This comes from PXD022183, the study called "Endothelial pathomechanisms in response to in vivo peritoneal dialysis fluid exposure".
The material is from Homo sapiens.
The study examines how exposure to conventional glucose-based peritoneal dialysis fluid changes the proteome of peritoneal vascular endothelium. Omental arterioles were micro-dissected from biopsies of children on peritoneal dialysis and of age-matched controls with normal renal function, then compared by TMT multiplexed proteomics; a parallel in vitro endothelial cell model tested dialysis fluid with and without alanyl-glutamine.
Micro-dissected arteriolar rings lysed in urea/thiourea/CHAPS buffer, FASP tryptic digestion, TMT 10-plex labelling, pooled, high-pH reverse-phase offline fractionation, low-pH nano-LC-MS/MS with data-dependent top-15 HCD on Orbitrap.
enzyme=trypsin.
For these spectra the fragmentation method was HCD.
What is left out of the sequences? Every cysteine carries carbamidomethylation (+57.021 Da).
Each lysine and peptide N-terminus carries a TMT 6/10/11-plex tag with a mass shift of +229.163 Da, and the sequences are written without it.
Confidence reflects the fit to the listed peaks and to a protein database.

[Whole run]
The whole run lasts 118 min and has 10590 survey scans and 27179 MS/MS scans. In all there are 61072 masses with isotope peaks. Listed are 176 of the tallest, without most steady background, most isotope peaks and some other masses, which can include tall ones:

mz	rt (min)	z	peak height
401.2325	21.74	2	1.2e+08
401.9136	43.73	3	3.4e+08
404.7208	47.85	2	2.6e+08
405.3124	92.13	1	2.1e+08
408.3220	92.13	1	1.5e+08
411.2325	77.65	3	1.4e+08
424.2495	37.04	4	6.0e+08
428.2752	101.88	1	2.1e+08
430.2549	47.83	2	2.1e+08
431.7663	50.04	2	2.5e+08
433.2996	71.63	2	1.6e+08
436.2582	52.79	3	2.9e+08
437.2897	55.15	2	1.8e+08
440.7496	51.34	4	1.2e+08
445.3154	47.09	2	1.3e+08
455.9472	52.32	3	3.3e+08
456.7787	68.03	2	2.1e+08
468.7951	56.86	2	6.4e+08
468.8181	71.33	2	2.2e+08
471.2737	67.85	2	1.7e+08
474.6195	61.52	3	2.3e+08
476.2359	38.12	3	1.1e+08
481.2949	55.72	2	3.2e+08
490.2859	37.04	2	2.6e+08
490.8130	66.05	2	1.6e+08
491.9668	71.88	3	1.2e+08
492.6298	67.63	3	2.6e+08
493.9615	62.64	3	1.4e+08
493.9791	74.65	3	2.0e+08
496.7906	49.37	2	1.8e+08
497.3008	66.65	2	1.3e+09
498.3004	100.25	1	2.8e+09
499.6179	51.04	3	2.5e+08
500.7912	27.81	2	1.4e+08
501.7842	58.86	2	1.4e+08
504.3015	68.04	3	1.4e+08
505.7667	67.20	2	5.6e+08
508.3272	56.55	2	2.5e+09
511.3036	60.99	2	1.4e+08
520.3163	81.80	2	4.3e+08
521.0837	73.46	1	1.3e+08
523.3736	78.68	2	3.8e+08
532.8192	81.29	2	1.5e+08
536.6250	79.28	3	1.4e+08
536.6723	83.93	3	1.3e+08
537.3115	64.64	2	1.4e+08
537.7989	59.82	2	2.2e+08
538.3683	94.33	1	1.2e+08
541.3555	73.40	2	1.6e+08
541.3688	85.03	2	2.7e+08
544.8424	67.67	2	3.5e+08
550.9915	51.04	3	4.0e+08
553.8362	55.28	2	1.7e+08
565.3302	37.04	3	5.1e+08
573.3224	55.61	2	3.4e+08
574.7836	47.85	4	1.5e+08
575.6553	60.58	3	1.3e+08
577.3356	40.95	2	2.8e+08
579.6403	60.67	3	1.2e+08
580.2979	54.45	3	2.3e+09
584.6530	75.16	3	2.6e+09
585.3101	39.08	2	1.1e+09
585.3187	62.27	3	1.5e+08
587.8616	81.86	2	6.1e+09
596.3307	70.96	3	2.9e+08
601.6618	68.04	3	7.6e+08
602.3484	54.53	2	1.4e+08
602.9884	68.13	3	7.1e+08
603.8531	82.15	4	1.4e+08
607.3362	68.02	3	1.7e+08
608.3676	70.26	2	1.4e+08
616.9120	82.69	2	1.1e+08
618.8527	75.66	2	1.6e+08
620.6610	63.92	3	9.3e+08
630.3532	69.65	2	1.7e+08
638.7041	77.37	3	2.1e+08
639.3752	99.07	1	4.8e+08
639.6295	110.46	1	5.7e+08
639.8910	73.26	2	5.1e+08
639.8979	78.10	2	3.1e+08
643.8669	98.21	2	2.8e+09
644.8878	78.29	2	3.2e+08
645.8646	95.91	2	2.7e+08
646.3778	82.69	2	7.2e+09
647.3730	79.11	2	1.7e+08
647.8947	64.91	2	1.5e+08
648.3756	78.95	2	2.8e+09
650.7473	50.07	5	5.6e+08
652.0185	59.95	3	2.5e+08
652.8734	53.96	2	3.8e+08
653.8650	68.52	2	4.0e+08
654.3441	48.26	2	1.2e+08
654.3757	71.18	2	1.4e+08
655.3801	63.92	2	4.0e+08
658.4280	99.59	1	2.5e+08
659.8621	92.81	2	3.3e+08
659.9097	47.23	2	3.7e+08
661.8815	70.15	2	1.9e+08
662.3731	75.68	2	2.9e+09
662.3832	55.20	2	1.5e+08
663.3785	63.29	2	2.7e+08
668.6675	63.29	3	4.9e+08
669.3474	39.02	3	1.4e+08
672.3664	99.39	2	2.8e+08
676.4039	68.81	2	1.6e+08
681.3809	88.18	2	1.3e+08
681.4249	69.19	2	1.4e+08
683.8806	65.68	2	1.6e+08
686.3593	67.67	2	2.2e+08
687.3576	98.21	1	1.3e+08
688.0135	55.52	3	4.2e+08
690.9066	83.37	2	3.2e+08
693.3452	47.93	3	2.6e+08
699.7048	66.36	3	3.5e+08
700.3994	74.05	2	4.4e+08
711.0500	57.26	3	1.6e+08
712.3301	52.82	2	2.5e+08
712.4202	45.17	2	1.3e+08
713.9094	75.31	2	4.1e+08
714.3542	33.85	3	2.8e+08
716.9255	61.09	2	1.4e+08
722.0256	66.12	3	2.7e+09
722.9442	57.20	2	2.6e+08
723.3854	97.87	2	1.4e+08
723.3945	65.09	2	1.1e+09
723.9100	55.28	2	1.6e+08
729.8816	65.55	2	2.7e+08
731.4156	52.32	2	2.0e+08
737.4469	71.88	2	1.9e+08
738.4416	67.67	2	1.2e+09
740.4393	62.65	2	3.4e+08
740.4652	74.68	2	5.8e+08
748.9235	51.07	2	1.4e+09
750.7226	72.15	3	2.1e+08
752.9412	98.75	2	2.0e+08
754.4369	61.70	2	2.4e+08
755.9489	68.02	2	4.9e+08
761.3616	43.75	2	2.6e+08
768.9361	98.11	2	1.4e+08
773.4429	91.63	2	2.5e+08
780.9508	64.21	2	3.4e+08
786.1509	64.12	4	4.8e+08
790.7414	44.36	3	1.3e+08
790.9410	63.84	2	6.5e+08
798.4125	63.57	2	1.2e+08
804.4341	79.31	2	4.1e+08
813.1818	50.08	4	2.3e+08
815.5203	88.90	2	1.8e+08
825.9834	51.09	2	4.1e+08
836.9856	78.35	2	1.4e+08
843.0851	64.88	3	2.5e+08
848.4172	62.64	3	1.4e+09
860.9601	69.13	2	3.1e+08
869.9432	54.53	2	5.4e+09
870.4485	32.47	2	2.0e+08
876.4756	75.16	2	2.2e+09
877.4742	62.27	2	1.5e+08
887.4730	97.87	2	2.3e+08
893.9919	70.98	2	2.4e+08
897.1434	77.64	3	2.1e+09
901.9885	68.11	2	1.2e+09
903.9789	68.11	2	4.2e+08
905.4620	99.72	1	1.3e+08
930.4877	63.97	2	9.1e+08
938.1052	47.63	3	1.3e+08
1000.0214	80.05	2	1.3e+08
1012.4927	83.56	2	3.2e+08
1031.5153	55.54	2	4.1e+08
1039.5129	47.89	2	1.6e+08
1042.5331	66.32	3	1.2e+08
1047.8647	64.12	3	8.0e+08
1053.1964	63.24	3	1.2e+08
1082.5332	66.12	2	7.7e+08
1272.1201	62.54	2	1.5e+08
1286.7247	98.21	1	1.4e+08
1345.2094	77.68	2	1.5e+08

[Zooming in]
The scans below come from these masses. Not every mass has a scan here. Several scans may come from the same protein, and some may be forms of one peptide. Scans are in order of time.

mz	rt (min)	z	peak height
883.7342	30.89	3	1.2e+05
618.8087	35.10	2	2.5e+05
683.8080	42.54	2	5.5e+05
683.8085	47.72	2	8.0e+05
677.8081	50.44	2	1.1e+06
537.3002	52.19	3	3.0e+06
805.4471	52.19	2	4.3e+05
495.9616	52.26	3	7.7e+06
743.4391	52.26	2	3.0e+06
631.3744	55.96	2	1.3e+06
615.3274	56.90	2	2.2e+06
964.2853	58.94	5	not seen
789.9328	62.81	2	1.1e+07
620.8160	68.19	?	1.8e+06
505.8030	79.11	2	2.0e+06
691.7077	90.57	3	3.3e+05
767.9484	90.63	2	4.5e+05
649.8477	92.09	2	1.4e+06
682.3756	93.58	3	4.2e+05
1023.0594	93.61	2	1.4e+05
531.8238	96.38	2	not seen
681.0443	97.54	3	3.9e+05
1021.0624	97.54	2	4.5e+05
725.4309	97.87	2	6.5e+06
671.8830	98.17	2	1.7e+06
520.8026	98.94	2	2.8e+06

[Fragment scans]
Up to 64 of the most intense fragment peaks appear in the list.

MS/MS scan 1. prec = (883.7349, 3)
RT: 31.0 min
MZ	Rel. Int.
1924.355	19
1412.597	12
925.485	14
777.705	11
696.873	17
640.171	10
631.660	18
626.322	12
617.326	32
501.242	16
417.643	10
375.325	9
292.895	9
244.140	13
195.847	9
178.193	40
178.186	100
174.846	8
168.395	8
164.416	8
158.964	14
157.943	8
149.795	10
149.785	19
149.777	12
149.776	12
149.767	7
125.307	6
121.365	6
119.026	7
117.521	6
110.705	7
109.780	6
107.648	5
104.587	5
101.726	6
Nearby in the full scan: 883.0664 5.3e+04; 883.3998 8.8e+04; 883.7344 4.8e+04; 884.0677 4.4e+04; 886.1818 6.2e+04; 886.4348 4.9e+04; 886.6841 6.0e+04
Best hit: no confident match

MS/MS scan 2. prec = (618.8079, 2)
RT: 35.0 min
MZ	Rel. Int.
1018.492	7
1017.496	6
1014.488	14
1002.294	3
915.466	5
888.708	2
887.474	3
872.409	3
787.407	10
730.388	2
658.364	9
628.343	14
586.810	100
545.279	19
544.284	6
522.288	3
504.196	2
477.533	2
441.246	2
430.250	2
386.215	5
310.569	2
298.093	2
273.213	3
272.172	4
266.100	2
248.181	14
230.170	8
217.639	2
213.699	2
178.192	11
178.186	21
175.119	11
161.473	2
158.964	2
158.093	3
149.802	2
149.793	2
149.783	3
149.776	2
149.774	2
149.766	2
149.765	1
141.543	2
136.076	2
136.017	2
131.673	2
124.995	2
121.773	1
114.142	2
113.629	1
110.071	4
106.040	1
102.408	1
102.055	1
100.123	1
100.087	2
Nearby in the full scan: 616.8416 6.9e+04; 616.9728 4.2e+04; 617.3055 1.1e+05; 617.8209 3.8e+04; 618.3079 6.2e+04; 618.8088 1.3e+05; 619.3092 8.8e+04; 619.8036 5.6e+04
Best hit: AEDIEQM[Oxidation]R (prob. 99%)
Fragment annotation: 175.12 (y1); 430.25 (b2); 545.28 (b3); 658.36 (b4); 787.41 (b5); 915.47 (b6); 158.09 (y1-NH3); 386.22 (y3-CH4SO); 628.34 (y5-CH4SO); 872.41 (y7-CH4SO); 273.21 (a1); 887.47 (a6); 586.81 (precursor-CH4SO 2+); 102.06 (immonium E); 230.17 (intact tag)

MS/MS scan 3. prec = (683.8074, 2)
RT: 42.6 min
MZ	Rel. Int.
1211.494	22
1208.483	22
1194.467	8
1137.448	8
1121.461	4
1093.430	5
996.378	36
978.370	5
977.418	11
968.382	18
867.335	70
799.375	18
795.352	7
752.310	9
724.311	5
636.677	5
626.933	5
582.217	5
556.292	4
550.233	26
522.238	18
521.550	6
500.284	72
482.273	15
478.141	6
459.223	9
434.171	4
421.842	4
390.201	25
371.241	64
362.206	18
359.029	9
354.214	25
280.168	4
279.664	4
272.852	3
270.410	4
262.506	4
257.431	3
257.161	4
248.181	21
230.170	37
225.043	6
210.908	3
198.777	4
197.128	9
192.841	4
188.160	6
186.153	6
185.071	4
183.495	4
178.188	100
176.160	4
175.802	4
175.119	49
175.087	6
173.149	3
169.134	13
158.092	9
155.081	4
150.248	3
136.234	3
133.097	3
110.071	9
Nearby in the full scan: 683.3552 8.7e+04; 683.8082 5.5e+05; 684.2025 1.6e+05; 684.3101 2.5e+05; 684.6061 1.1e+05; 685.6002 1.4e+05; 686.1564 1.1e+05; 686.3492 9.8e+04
Best hit: CCW[Oxidation]DEPVR (prob. 90%)
Fragment annotation: 175.12 (y1); 371.24 (y3); 500.28 (y4); 977.42 (y7); 390.20 (b1); 550.23 (b2); 752.31 (b3); 867.34 (b4); 996.38 (b5); 1093.43 (b6); 158.09 (y1-NH3); 257.16 (y2-NH3); 354.21 (y3-NH3); 482.27 (y4-H2O); 799.38 (y6-H2O); 978.37 (b5-H2O); 362.21 (a1); 522.24 (a2); 724.31 (a3); 968.38 (a5); 169.13 (internal PV-CO); 197.13 (internal PV); 478.14 (internal CW[Oxidation]D); 230.17 (intact tag)

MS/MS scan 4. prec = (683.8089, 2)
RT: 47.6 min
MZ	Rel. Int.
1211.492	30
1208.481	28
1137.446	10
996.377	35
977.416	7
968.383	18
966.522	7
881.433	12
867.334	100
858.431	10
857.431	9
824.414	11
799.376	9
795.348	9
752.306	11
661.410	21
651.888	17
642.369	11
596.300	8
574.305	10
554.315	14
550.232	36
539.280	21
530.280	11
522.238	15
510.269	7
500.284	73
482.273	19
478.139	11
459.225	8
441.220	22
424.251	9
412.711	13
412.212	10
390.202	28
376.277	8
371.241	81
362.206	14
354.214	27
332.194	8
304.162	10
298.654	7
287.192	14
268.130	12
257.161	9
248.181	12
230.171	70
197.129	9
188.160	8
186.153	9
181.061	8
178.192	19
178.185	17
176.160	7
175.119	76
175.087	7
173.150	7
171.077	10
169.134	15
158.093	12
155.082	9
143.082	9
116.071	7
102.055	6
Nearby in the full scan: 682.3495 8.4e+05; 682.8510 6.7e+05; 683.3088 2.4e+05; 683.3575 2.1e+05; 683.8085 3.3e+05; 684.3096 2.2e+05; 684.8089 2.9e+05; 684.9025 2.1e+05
Same precursor as scan 3, but 5 min later. The peaks in common include scan 3's b2, b3, b4, b5, y1, y3, y4 and y7.
Best hit: CCW[Oxidation]DEPVR (prob. 90%)
Fragment annotation: 175.12 (y1); 371.24 (y3); 500.28 (y4); 977.42 (y7); 390.20 (b1); 550.23 (b2); 752.31 (b3); 867.33 (b4); 996.38 (b5); 158.09 (y1-NH3); 257.16 (y2-NH3); 354.21 (y3-NH3); 482.27 (y4-H2O); 799.38 (y6-H2O); 362.21 (a1); 522.24 (a2); 968.38 (a5); 169.13 (internal PV-CO); 197.13 (internal PV); 478.14 (internal CW[Oxidation]D); 102.06 (immonium E); 230.17 (intact tag)

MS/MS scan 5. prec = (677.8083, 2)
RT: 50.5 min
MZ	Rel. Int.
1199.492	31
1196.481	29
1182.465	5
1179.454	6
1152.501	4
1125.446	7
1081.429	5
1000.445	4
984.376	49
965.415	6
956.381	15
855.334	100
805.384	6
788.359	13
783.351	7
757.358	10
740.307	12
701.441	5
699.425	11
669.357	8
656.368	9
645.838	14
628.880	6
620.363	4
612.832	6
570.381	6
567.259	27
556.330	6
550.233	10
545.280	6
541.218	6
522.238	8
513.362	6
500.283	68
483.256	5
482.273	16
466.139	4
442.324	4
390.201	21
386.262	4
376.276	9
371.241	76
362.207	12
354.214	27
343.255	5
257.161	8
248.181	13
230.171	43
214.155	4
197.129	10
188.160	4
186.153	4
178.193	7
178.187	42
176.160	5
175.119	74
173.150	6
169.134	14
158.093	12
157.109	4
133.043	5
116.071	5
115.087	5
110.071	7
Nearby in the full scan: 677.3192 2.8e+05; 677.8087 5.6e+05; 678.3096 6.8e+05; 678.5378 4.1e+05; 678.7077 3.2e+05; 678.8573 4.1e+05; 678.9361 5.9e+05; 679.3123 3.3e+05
Compared with scan 3, the neutral mass is about 12.00 Da lighter. Shared peaks include scan 3's b1, b2, y1, y3 and y4. Shifted by that mass: scan 3's b3 to 740.31, b4 to 855.33, b5 to 984.38, b6 to 1081.43, y7 to 965.42.
Best hit: CCW[Trp->Kynurenin]DEPVR (prob. 90%)
Fragment annotation: 175.12 (y1); 371.24 (y3); 500.28 (y4); 805.38 (y6); 965.42 (y7); 390.20 (b1); 550.23 (b2); 740.31 (b3); 855.33 (b4); 984.38 (b5); 1081.43 (b6); 157.11 (y1-H2O); 158.09 (y1-NH3); 257.16 (y2-NH3); 354.21 (y3-NH3); 482.27 (y4-H2O); 483.26 (y4-NH3); 788.36 (y6-NH3); 362.21 (a1); 522.24 (a2); 956.38 (a5); 169.13 (internal PV-CO); 197.13 (internal PV); 466.14 (internal CW[Trp->Kynurenin]D); 133.04 (immonium C(cam)); 230.17 (intact tag)

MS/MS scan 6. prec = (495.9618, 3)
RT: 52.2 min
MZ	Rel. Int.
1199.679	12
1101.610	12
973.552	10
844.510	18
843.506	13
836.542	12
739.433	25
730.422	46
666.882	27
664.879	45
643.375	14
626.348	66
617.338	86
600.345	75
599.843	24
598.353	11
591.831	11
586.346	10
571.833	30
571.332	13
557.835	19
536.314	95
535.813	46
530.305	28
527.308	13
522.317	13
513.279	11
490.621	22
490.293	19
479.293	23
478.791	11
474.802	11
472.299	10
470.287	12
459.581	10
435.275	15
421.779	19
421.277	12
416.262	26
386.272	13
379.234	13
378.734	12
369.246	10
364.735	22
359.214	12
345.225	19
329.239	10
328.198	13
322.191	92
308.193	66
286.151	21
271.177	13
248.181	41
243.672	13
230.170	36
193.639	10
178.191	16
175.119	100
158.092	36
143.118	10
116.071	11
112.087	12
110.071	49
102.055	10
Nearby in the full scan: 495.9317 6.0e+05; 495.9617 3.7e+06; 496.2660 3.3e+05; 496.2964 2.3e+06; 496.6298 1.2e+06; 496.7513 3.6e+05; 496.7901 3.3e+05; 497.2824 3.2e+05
Best hit: RQEILSNAGLR (prob. 99%)
Fragment annotation: 175.12 (y1); 345.23 (y3); 416.26 (y4); 530.31 (y5); 617.34 (y6); 730.42 (y7); 843.51 (y8); 386.27 (b1); 193.64 (b1 2+); 643.38 (b3); 322.19 (b3 2+); 378.73 (b4 2+); 435.28 (b5 2+); 478.79 (b6 2+); 535.81 (b7 2+); 571.33 (b8 2+); 599.84 (b9 2+); 158.09 (y1-NH3); 271.18 (y2-NH3); 328.20 (y3-NH3); 513.28 (y5-NH3); 626.35 (b3-NH3); 739.43 (b4-NH3); 102.06 (immonium E); 112.09 (immonium R-NH3); 230.17 (intact tag)

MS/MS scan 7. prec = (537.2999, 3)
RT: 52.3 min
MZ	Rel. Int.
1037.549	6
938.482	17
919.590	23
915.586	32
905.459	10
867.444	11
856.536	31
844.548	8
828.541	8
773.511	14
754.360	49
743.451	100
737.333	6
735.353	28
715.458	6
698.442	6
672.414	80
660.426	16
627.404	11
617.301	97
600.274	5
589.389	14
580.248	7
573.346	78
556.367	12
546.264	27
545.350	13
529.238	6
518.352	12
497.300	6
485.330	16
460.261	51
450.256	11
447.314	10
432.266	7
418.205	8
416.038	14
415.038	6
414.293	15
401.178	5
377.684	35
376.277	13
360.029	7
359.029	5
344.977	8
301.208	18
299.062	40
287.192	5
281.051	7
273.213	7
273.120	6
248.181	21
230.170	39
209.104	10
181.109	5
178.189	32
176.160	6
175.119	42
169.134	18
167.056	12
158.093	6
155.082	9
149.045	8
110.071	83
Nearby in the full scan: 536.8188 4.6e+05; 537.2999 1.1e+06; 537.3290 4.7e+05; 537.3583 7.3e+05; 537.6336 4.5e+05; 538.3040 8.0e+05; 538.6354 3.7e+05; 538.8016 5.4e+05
Best hit: TEIVALHAQQDR (prob. 99%)
Fragment annotation: 175.12 (y1); 418.21 (y3); 546.26 (y4); 617.30 (y5); 754.36 (y6); 377.68 (y6 2+); 867.44 (y7); 938.48 (y8); 1037.55 (y9); 460.26 (b2); 573.35 (b3); 672.41 (b4); 743.45 (b5); 856.54 (b6); 497.30 (b7 2+); 158.09 (y1-NH3); 273.12 (y2-NH3); 401.18 (y3-NH3); 529.24 (y4-NH3); 600.27 (y5-NH3); 737.33 (y6-NH3); 432.27 (a2); 545.35 (a3); 715.46 (a5); 828.54 (a6); 181.11 (internal HA-CO); 209.10 (internal HA); 110.07 (immonium H); 230.17 (intact tag)
Further peaks fit a co-eluting peptide: ALAAAAK, charge 2, m/z 537.36; its peaks: 376.28 (y1); 414.29 (b2); 447.31 (y2); 485.33 (b3); 518.35 (y3); 556.37 (b4); 589.39 (y4); 627.40 (b5); 660.43 (y5); 698.44 (b6); 773.51 (y6)

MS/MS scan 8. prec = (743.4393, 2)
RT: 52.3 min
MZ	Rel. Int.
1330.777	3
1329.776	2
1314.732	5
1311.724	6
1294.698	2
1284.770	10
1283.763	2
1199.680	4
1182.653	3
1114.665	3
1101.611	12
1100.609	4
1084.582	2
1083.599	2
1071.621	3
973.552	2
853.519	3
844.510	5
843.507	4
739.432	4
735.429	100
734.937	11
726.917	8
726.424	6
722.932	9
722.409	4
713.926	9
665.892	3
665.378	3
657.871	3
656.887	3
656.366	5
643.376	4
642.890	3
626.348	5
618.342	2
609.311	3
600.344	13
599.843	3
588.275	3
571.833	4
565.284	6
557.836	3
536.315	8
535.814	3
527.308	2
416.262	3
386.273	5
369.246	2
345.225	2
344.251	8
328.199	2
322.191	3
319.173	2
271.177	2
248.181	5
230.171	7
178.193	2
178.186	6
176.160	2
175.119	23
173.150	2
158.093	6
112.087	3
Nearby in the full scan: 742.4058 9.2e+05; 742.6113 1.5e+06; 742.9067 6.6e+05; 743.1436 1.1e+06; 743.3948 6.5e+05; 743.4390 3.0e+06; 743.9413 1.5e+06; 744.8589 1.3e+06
Same neutral mass as scan 6, at another charge and at about the same time. The peaks in common include that scan's b1, b3, b7 2+, b9 2+, y1, y3, y4 and y8.
Best hit: RQEILSNAGLR (prob. 99%)
Fragment annotation: 175.12 (y1); 345.23 (y3); 416.26 (y4); 843.51 (y8); 1100.61 (y10); 386.27 (b1); 643.38 (b3); 535.81 (b7 2+); 599.84 (b9 2+); 158.09 (y1-NH3); 271.18 (y2-NH3); 328.20 (y3-NH3); 626.35 (b3-NH3); 739.43 (b4-NH3); 112.09 (immonium R-NH3); 230.17 (intact tag)

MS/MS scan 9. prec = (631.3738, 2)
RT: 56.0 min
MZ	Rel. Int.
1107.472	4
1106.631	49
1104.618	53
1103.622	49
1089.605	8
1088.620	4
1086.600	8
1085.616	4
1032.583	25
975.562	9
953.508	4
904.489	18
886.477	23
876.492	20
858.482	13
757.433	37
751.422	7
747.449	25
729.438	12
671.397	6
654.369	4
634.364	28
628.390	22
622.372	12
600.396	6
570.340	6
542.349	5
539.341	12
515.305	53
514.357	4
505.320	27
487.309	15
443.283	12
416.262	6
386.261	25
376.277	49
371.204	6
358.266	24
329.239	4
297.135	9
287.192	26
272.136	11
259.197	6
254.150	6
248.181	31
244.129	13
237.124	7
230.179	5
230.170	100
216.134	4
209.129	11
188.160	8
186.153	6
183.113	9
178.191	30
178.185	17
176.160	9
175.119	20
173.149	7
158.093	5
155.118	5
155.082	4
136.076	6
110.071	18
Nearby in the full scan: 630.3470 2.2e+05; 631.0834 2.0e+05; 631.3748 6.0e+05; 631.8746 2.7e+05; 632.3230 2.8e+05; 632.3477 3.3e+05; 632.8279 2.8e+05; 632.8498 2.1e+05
Best hit: GVEIEEK (prob. 85%) or GVELEEK (prob. 15%)
These differ only by I and L, which have the same mass.
Fragment annotation, taking the likeliest candidate: 376.28 (y1); 505.32 (y2); 634.36 (y3); 747.45 (y4); 876.49 (y5); 975.56 (y6); 287.19 (b1); 386.26 (b2); 515.31 (b3); 628.39 (b4); 757.43 (b5); 886.48 (b6); 729.44 (y4-H2O); 858.48 (y5-H2O); 259.20 (a1); 358.27 (a2); 487.31 (a3); 600.40 (a4); 622.37 (precursor-H2O 2+); 230.17 (intact tag)

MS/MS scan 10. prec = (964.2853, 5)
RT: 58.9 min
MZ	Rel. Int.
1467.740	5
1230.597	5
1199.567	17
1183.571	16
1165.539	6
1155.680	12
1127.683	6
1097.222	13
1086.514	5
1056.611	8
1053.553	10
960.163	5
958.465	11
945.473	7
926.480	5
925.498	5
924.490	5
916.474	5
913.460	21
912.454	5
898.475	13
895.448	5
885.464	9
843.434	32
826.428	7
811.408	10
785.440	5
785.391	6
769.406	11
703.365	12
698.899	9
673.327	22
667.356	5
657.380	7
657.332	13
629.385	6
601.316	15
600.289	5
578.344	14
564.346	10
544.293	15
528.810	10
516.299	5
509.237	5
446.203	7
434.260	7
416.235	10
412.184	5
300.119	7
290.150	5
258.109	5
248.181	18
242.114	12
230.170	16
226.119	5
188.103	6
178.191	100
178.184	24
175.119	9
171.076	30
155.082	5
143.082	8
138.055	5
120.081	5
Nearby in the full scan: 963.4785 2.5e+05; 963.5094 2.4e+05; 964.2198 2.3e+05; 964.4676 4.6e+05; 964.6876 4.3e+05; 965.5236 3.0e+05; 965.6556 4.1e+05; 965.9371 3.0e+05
Best hit: no confident match

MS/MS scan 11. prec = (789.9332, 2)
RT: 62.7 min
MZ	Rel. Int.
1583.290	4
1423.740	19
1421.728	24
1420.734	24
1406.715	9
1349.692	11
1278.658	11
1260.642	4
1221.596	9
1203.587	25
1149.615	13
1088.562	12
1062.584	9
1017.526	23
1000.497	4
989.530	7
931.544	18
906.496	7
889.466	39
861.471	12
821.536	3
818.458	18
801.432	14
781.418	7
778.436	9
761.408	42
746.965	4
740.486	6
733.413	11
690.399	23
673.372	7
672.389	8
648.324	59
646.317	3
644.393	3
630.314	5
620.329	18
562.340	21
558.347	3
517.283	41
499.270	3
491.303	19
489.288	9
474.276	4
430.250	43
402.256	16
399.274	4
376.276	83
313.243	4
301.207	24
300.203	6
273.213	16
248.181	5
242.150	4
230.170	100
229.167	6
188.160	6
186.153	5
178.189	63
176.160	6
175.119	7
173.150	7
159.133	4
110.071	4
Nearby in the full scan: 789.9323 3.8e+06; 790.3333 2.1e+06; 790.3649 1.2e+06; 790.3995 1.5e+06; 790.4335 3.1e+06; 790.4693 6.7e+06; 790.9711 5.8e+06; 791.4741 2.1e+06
Best hit: AESMLQQADK (prob. 99%)
Fragment annotation: 376.28 (y1); 491.30 (y2); 562.34 (y3); 690.40 (y4); 818.46 (y5); 931.54 (y6); 1062.58 (y7); 1149.62 (y8); 1278.66 (y9); 301.21 (b1); 430.25 (b2); 517.28 (b3); 648.32 (b4); 761.41 (b5); 889.47 (b6); 1017.53 (b7); 1088.56 (b8); 1203.59 (b9); 474.28 (y2-NH3); 672.39 (y4-H2O); 673.37 (y4-NH3); 801.43 (y5-NH3); 1260.64 (y9-H2O); 499.27 (b3-H2O); 630.31 (b4-H2O); 1000.50 (b7-NH3); 273.21 (a1); 402.26 (a2); 489.29 (a3); 620.33 (a4); 733.41 (a5); 861.47 (a6); 989.53 (a7); 781.42 (precursor-NH3 2+); 242.15 (internal LQ); 230.17 (intact tag)

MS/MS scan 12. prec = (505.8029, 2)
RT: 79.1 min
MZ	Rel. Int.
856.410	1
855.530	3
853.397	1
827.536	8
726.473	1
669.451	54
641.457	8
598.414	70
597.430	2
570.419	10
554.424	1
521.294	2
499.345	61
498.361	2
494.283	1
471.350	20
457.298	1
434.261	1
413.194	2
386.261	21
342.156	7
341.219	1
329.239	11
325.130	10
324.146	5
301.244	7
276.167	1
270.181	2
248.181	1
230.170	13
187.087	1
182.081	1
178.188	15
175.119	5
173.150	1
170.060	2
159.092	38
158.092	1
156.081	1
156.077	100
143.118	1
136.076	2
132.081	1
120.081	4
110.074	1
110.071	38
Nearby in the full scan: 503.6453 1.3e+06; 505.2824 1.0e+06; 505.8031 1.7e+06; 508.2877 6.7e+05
Best hit: VGIVAWH (prob. 98%)
Fragment annotation: 156.08 (y1); 342.16 (y2); 413.19 (y3); 329.24 (b1); 386.26 (b2); 499.35 (b3); 598.41 (b4); 669.45 (b5); 855.53 (b6); 324.15 (y2-H2O); 301.24 (a1); 471.35 (a3); 570.42 (a4); 641.46 (a5); 827.54 (a6); 270.18 (internal GIV); 341.22 (internal GIVA); 110.07 (immonium H); 159.09 (immonium W); 230.17 (intact tag)

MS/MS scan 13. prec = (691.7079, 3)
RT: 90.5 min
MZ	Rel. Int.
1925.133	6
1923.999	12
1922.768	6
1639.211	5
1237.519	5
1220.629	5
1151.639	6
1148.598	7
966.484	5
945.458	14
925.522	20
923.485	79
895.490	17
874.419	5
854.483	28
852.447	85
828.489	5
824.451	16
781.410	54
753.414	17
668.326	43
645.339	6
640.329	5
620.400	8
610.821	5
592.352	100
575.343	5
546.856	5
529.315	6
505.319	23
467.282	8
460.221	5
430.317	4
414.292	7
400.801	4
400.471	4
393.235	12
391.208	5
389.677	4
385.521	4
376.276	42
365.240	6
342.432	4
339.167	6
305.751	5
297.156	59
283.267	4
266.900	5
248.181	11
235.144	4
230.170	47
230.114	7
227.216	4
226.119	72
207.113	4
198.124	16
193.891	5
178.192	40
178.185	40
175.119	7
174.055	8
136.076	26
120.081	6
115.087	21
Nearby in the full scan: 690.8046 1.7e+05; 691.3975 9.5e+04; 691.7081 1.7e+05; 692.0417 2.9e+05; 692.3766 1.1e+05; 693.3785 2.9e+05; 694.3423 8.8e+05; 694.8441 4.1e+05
Best hit: YGW[Dioxidation]LAAPQAYVSEK (prob. 90%)
Fragment annotation: 376.28 (y1); 505.32 (y2); 592.35 (y3); 854.48 (y5); 925.52 (y6); 393.24 (b1); 668.33 (b3); 781.41 (b4); 852.45 (b5); 923.49 (b6); 1148.60 (b8); 365.24 (a1); 640.33 (a3); 753.41 (a4); 824.45 (a5); 895.49 (a6); 198.12 (internal PQ-CO); 226.12 (internal PQ); 297.16 (internal APQ); 460.22 (internal GW[Dioxidation]LA); 136.08 (immonium Y); 230.17 (intact tag)

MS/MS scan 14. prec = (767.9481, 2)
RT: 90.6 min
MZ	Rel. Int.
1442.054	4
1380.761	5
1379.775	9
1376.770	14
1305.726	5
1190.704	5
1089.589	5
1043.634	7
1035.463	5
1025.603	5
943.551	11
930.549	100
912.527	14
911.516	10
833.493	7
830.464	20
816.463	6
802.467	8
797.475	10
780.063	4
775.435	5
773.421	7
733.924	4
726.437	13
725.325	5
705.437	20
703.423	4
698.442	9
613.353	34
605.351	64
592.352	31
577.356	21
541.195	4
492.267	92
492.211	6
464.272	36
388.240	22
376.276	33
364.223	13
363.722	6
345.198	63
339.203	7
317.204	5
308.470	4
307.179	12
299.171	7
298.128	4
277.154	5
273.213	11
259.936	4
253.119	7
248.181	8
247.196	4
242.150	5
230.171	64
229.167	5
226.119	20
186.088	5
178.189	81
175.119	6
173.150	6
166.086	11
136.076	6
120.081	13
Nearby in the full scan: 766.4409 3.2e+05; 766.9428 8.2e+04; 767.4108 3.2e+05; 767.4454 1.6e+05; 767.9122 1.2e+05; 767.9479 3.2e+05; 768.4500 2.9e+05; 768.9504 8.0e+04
Best hit: DFLPQLSEK (prob. 99%)
Fragment annotation: 376.28 (y1); 592.35 (y3); 705.44 (y4); 833.49 (y5); 930.55 (y6); 1043.63 (y7); 1190.70 (y8); 345.20 (b1); 492.27 (b2); 605.35 (b3); 830.46 (b5); 943.55 (b6); 816.46 (y5-NH3); 317.20 (a1); 464.27 (a2); 577.36 (a3); 802.47 (a5); 226.12 (internal PQ); 242.15 (internal QL); 339.20 (internal LPQ); 120.08 (immonium F); 230.17 (intact tag)

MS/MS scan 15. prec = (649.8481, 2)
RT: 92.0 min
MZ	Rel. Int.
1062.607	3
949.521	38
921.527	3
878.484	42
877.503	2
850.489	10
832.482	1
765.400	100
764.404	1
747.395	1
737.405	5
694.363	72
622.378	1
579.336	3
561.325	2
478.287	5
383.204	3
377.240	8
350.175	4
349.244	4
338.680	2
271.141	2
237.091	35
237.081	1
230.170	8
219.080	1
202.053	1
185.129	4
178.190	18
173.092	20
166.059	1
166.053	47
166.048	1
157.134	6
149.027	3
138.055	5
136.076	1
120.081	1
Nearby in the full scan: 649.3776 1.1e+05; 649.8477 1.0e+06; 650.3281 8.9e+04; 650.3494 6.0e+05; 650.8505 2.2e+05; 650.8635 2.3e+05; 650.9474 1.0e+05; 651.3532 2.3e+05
Best hit: FTTDAIALAM[Oxidation] (prob. 99%)
Fragment annotation: 166.05 (y1); 237.09 (y2); 350.18 (y3); 377.24 (b1); 478.29 (b2); 579.34 (b3); 694.36 (b4); 765.40 (b5); 878.48 (b6); 949.52 (b7); 1062.61 (b8); 173.09 (y2-CH4SO); 219.08 (y2-H2O); 561.33 (b3-H2O); 747.40 (b5-H2O); 349.24 (a1); 737.41 (a5); 850.49 (a6); 921.53 (a7); 157.13 (internal AI-CO); 185.13 (internal AI); 120.08 (immonium F); 230.17 (intact tag)

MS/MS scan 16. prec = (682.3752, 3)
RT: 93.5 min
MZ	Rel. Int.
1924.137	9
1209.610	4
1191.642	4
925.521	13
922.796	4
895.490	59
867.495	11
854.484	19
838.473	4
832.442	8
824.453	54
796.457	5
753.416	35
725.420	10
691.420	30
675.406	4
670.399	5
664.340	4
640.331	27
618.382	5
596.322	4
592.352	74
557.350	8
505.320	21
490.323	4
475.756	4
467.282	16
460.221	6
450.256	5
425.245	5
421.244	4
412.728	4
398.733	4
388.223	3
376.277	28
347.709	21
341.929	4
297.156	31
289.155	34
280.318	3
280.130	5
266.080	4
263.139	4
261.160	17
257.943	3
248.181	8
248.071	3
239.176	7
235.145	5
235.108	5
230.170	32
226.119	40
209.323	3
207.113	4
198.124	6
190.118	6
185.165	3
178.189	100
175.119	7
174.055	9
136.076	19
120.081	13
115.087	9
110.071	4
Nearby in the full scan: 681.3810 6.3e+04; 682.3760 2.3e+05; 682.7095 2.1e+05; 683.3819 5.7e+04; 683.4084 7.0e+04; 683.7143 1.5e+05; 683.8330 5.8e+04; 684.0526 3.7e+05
Compared with scan 13, the neutral mass is about 28.00 Da lighter. The peaks in common include scan 13's y1, y2, y3, y5 and y6. Moved by the same mass: scan 13's b3 to 640.33, b4 to 753.42, b5 to 824.45, b6 to 895.49.
Best hit: YGW[Trp->Kynurenin]LAAPQAYVSEK (prob. 90%)
Fragment annotation: 376.28 (y1); 505.32 (y2); 592.35 (y3); 691.42 (y4); 854.48 (y5); 925.52 (y6); 450.26 (b2); 640.33 (b3); 753.42 (b4); 824.45 (b5); 895.49 (b6); 1191.64 (b9); 725.42 (a4); 796.46 (a5); 867.50 (a6); 198.12 (internal PQ-CO); 207.11 (internal AY-CO); 226.12 (internal PQ); 235.11 (internal AY); 235.15 (internal YV-CO); 263.14 (internal YV); 297.16 (internal APQ); 460.22 (internal PQAY); 136.08 (immonium Y); 230.17 (intact tag)

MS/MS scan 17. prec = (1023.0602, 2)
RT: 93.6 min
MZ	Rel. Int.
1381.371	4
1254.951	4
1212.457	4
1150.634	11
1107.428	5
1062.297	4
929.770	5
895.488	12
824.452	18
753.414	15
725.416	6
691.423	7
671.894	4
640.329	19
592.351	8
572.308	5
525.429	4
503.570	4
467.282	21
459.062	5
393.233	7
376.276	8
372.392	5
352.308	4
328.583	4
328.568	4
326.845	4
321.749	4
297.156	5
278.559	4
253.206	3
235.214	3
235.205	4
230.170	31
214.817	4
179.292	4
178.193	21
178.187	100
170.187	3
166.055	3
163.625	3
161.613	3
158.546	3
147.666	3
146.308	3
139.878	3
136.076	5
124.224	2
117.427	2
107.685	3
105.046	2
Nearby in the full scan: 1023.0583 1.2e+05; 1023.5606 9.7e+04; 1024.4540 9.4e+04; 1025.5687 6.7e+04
Same neutral mass as scan 16, at another charge and at about the same time. The peaks in common include that scan's b3, b4, b5, b6, y1, y3 and y4.
Best hit: YGW[Trp->Kynurenin]LAAPQAYVSEK (prob. 90%)
Fragment annotation: 376.28 (y1); 592.35 (y3); 691.42 (y4); 1150.63 (y8); 393.23 (b1); 640.33 (b3); 753.41 (b4); 824.45 (b5); 895.49 (b6); 725.42 (a4); 297.16 (internal APQ); 136.08 (immonium Y); 230.17 (intact tag)

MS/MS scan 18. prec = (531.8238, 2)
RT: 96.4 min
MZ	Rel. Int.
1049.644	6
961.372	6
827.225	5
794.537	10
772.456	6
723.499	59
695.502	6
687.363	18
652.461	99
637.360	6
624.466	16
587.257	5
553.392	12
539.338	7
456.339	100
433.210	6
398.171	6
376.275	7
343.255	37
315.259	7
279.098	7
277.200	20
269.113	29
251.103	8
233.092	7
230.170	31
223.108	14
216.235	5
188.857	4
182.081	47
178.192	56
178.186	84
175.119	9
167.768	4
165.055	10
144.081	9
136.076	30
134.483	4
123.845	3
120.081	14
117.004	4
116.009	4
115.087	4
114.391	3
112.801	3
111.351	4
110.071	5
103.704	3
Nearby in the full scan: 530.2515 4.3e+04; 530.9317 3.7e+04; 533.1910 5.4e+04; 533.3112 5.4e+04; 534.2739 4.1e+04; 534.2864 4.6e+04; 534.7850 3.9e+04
Best hit: ILPVAASY (prob. 99%)
Fragment annotation: 182.08 (y1); 269.11 (y2); 343.26 (b1); 456.34 (b2); 553.39 (b3); 652.46 (b4); 723.50 (b5); 794.54 (b6); 251.10 (y2-H2O); 315.26 (a1); 624.47 (a4); 695.50 (a5); 136.08 (immonium Y); 230.17 (intact tag)

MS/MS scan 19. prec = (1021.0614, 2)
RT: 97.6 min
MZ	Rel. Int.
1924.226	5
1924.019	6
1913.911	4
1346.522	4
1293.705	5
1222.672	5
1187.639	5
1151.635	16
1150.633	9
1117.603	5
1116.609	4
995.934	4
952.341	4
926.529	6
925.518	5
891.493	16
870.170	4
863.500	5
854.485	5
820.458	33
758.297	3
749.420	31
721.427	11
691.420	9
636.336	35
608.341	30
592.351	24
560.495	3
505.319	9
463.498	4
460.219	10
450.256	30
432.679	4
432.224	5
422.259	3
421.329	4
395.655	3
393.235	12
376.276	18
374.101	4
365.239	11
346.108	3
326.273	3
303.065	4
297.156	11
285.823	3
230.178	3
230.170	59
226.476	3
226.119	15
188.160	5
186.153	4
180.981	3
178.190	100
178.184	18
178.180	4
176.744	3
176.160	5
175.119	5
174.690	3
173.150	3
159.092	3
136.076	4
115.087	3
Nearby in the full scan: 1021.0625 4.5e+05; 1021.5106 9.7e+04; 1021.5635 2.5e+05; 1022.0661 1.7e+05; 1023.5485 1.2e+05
Against scan 16, the neutral mass is about 4.00 Da lighter. Shared peaks include scan 16's b2, y1, y2, y3, y4, y5 and y6. Moved by the same mass: scan 16's b3 to 636.34, b4 to 749.42, b5 to 820.46, b6 to 891.49, b9 to 1187.64.
Best hit: YGWLAAPQAYVSEK (prob. 99%)
Fragment annotation: 376.28 (y1); 505.32 (y2); 592.35 (y3); 691.42 (y4); 854.49 (y5); 925.52 (y6); 1150.63 (y8); 393.24 (b1); 450.26 (b2); 636.34 (b3); 749.42 (b4); 820.46 (b5); 891.49 (b6); 1116.61 (b8); 1187.64 (b9); 365.24 (a1); 422.26 (a2); 608.34 (a3); 721.43 (a4); 863.50 (a6); 226.12 (internal PQ); 297.16 (internal APQ); 460.22 (internal PQAY); 136.08 (immonium Y); 159.09 (immonium W); 230.17 (intact tag); 926.53 (y6 13C); 1117.60 (b8 13C)

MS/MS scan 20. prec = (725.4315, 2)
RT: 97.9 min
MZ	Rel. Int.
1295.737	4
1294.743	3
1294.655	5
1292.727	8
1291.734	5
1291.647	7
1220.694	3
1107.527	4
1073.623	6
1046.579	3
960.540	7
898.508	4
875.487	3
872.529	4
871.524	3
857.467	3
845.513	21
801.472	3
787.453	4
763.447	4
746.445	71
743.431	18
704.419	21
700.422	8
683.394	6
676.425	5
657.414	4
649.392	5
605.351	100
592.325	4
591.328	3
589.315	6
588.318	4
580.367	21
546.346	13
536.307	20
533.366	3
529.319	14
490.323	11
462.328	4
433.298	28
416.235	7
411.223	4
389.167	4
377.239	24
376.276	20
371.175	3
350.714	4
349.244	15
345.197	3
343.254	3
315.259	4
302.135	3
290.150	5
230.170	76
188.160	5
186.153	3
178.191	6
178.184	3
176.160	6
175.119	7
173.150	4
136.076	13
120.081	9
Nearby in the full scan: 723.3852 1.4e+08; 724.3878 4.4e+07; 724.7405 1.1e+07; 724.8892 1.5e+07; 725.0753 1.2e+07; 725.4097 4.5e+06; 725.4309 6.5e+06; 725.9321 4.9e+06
Best hit: FLDVPLCK (prob. 99%)
Fragment annotation: 376.28 (y1); 536.31 (y2); 649.39 (y3); 746.45 (y4); 845.51 (y5); 960.54 (y6); 1073.62 (y7); 377.24 (b1); 490.32 (b2); 605.35 (b3); 704.42 (b4); 801.47 (b5); 349.24 (a1); 462.33 (a2); 676.43 (a4); 371.18 (internal PLC); 120.08 (immonium F); 230.17 (intact tag)

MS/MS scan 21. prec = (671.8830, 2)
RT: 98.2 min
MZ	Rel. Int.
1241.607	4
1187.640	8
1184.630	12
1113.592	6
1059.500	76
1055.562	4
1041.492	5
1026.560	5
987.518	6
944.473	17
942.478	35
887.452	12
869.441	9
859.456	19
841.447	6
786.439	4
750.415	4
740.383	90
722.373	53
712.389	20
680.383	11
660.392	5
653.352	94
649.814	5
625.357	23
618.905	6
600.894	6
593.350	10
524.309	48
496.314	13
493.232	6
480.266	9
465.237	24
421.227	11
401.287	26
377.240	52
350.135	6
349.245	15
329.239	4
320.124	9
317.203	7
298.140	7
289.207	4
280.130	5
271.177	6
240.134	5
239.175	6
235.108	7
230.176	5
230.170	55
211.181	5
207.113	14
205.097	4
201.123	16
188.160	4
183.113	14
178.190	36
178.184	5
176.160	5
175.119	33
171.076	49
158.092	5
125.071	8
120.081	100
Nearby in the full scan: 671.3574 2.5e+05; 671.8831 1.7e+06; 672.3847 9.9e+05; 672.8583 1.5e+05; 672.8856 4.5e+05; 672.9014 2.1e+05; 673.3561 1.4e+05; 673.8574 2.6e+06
Best hit: SYISFDILR (prob. 99%)
Fragment annotation: 175.12 (y1); 401.29 (y3); 750.42 (y6); 1026.56 (y8); 317.20 (b1); 480.27 (b2); 593.35 (b3); 680.38 (b4); 942.48 (b6); 1055.56 (b7); 158.09 (y1-NH3); 271.18 (y2-NH3); 289.21 (a1); 350.14 (internal SFD); 120.08 (immonium F); 230.17 (intact tag)

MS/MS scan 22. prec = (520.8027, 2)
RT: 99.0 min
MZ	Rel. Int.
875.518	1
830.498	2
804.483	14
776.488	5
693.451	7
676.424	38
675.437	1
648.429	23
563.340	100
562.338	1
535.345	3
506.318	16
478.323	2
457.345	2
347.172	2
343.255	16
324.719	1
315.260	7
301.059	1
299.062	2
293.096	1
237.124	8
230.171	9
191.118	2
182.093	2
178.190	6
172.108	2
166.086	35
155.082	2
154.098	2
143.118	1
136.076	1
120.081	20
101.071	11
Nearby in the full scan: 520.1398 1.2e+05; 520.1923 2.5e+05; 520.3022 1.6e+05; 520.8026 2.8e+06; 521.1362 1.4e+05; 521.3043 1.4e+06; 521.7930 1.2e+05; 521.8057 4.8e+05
Best hit: LYGIQAF (prob. 99%)
Fragment annotation: 166.09 (y1); 237.12 (y2); 343.26 (b1); 506.32 (b2); 563.34 (b3); 676.42 (b4); 804.48 (b5); 875.52 (b6); 347.17 (y3-H2O); 315.26 (a1); 478.32 (a2); 535.35 (a3); 648.43 (a4); 776.49 (a5); 101.07 (immonium Q); 120.08 (immonium F); 136.08 (immonium Y); 230.17 (intact tag)

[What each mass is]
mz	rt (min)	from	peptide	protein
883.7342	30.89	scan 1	unassigned	-
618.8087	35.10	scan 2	AEDIEQM[Oxidation]R	TBC1D9B
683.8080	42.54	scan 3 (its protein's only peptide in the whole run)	CCW[Oxidation]DEPVR	ACOT1 (or a close relative) (rests on one peptide)
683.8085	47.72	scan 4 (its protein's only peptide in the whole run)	CCW[Oxidation]DEPVR	ACOT1 (or a close relative) (rests on one peptide)
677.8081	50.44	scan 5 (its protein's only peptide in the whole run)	CCW[Trp->Kynurenin]DEPVR	ACOT1 (or a close relative) (rests on one peptide)
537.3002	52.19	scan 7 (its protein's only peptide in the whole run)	TEIVALHAQQDR	MCUR1 (rests on one peptide)
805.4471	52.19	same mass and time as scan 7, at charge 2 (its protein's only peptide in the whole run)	TEIVALHAQQDR	MCUR1 (rests on one peptide)
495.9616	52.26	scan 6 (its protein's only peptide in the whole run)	RQEILSNAGLR	ASMTL (rests on one peptide)
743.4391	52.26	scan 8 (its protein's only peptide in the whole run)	RQEILSNAGLR	ASMTL (rests on one peptide)
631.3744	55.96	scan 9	GVEIEEK	PPCS (or a close relative)
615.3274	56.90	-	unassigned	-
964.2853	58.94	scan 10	unassigned	-
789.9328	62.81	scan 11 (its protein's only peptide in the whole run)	AESMLQQADK	PLS3 (rests on one peptide)
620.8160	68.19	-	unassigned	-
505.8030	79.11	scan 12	VGIVAWH	CORO1A (or a close relative)
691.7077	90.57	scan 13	YGW[Dioxidation]LAAPQAYVSEK	GBE1
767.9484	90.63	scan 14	DFLPQLSEK	TBC1D9B
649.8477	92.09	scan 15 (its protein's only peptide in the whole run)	FTTDAIALAM[Oxidation]	PSMB9 (rests on one peptide)
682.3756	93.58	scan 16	YGW[Trp->Kynurenin]LAAPQAYVSEK	GBE1
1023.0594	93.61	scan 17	YGW[Trp->Kynurenin]LAAPQAYVSEK	GBE1
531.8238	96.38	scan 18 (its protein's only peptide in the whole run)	ILPVAASY	TUBGCP2 (rests on one peptide)
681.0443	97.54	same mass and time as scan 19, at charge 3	YGWLAAPQAYVSEK	GBE1
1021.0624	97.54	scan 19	YGWLAAPQAYVSEK	GBE1
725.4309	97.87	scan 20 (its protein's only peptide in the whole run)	FLDVPLCK	FOLR2 (rests on one peptide)
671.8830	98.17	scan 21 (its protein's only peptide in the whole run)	SYISFDILR	CARS1 (rests on one peptide)
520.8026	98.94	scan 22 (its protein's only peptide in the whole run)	LYGIQAF	GRPEL1 (rests on one peptide)

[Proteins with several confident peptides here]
- Scans 2 and 14: 2 peptides of TBC1 domain family member 9B (TBC1D9B, Q66K14). These scans cover residues 648-656 and 779-786 of its 1250 residues.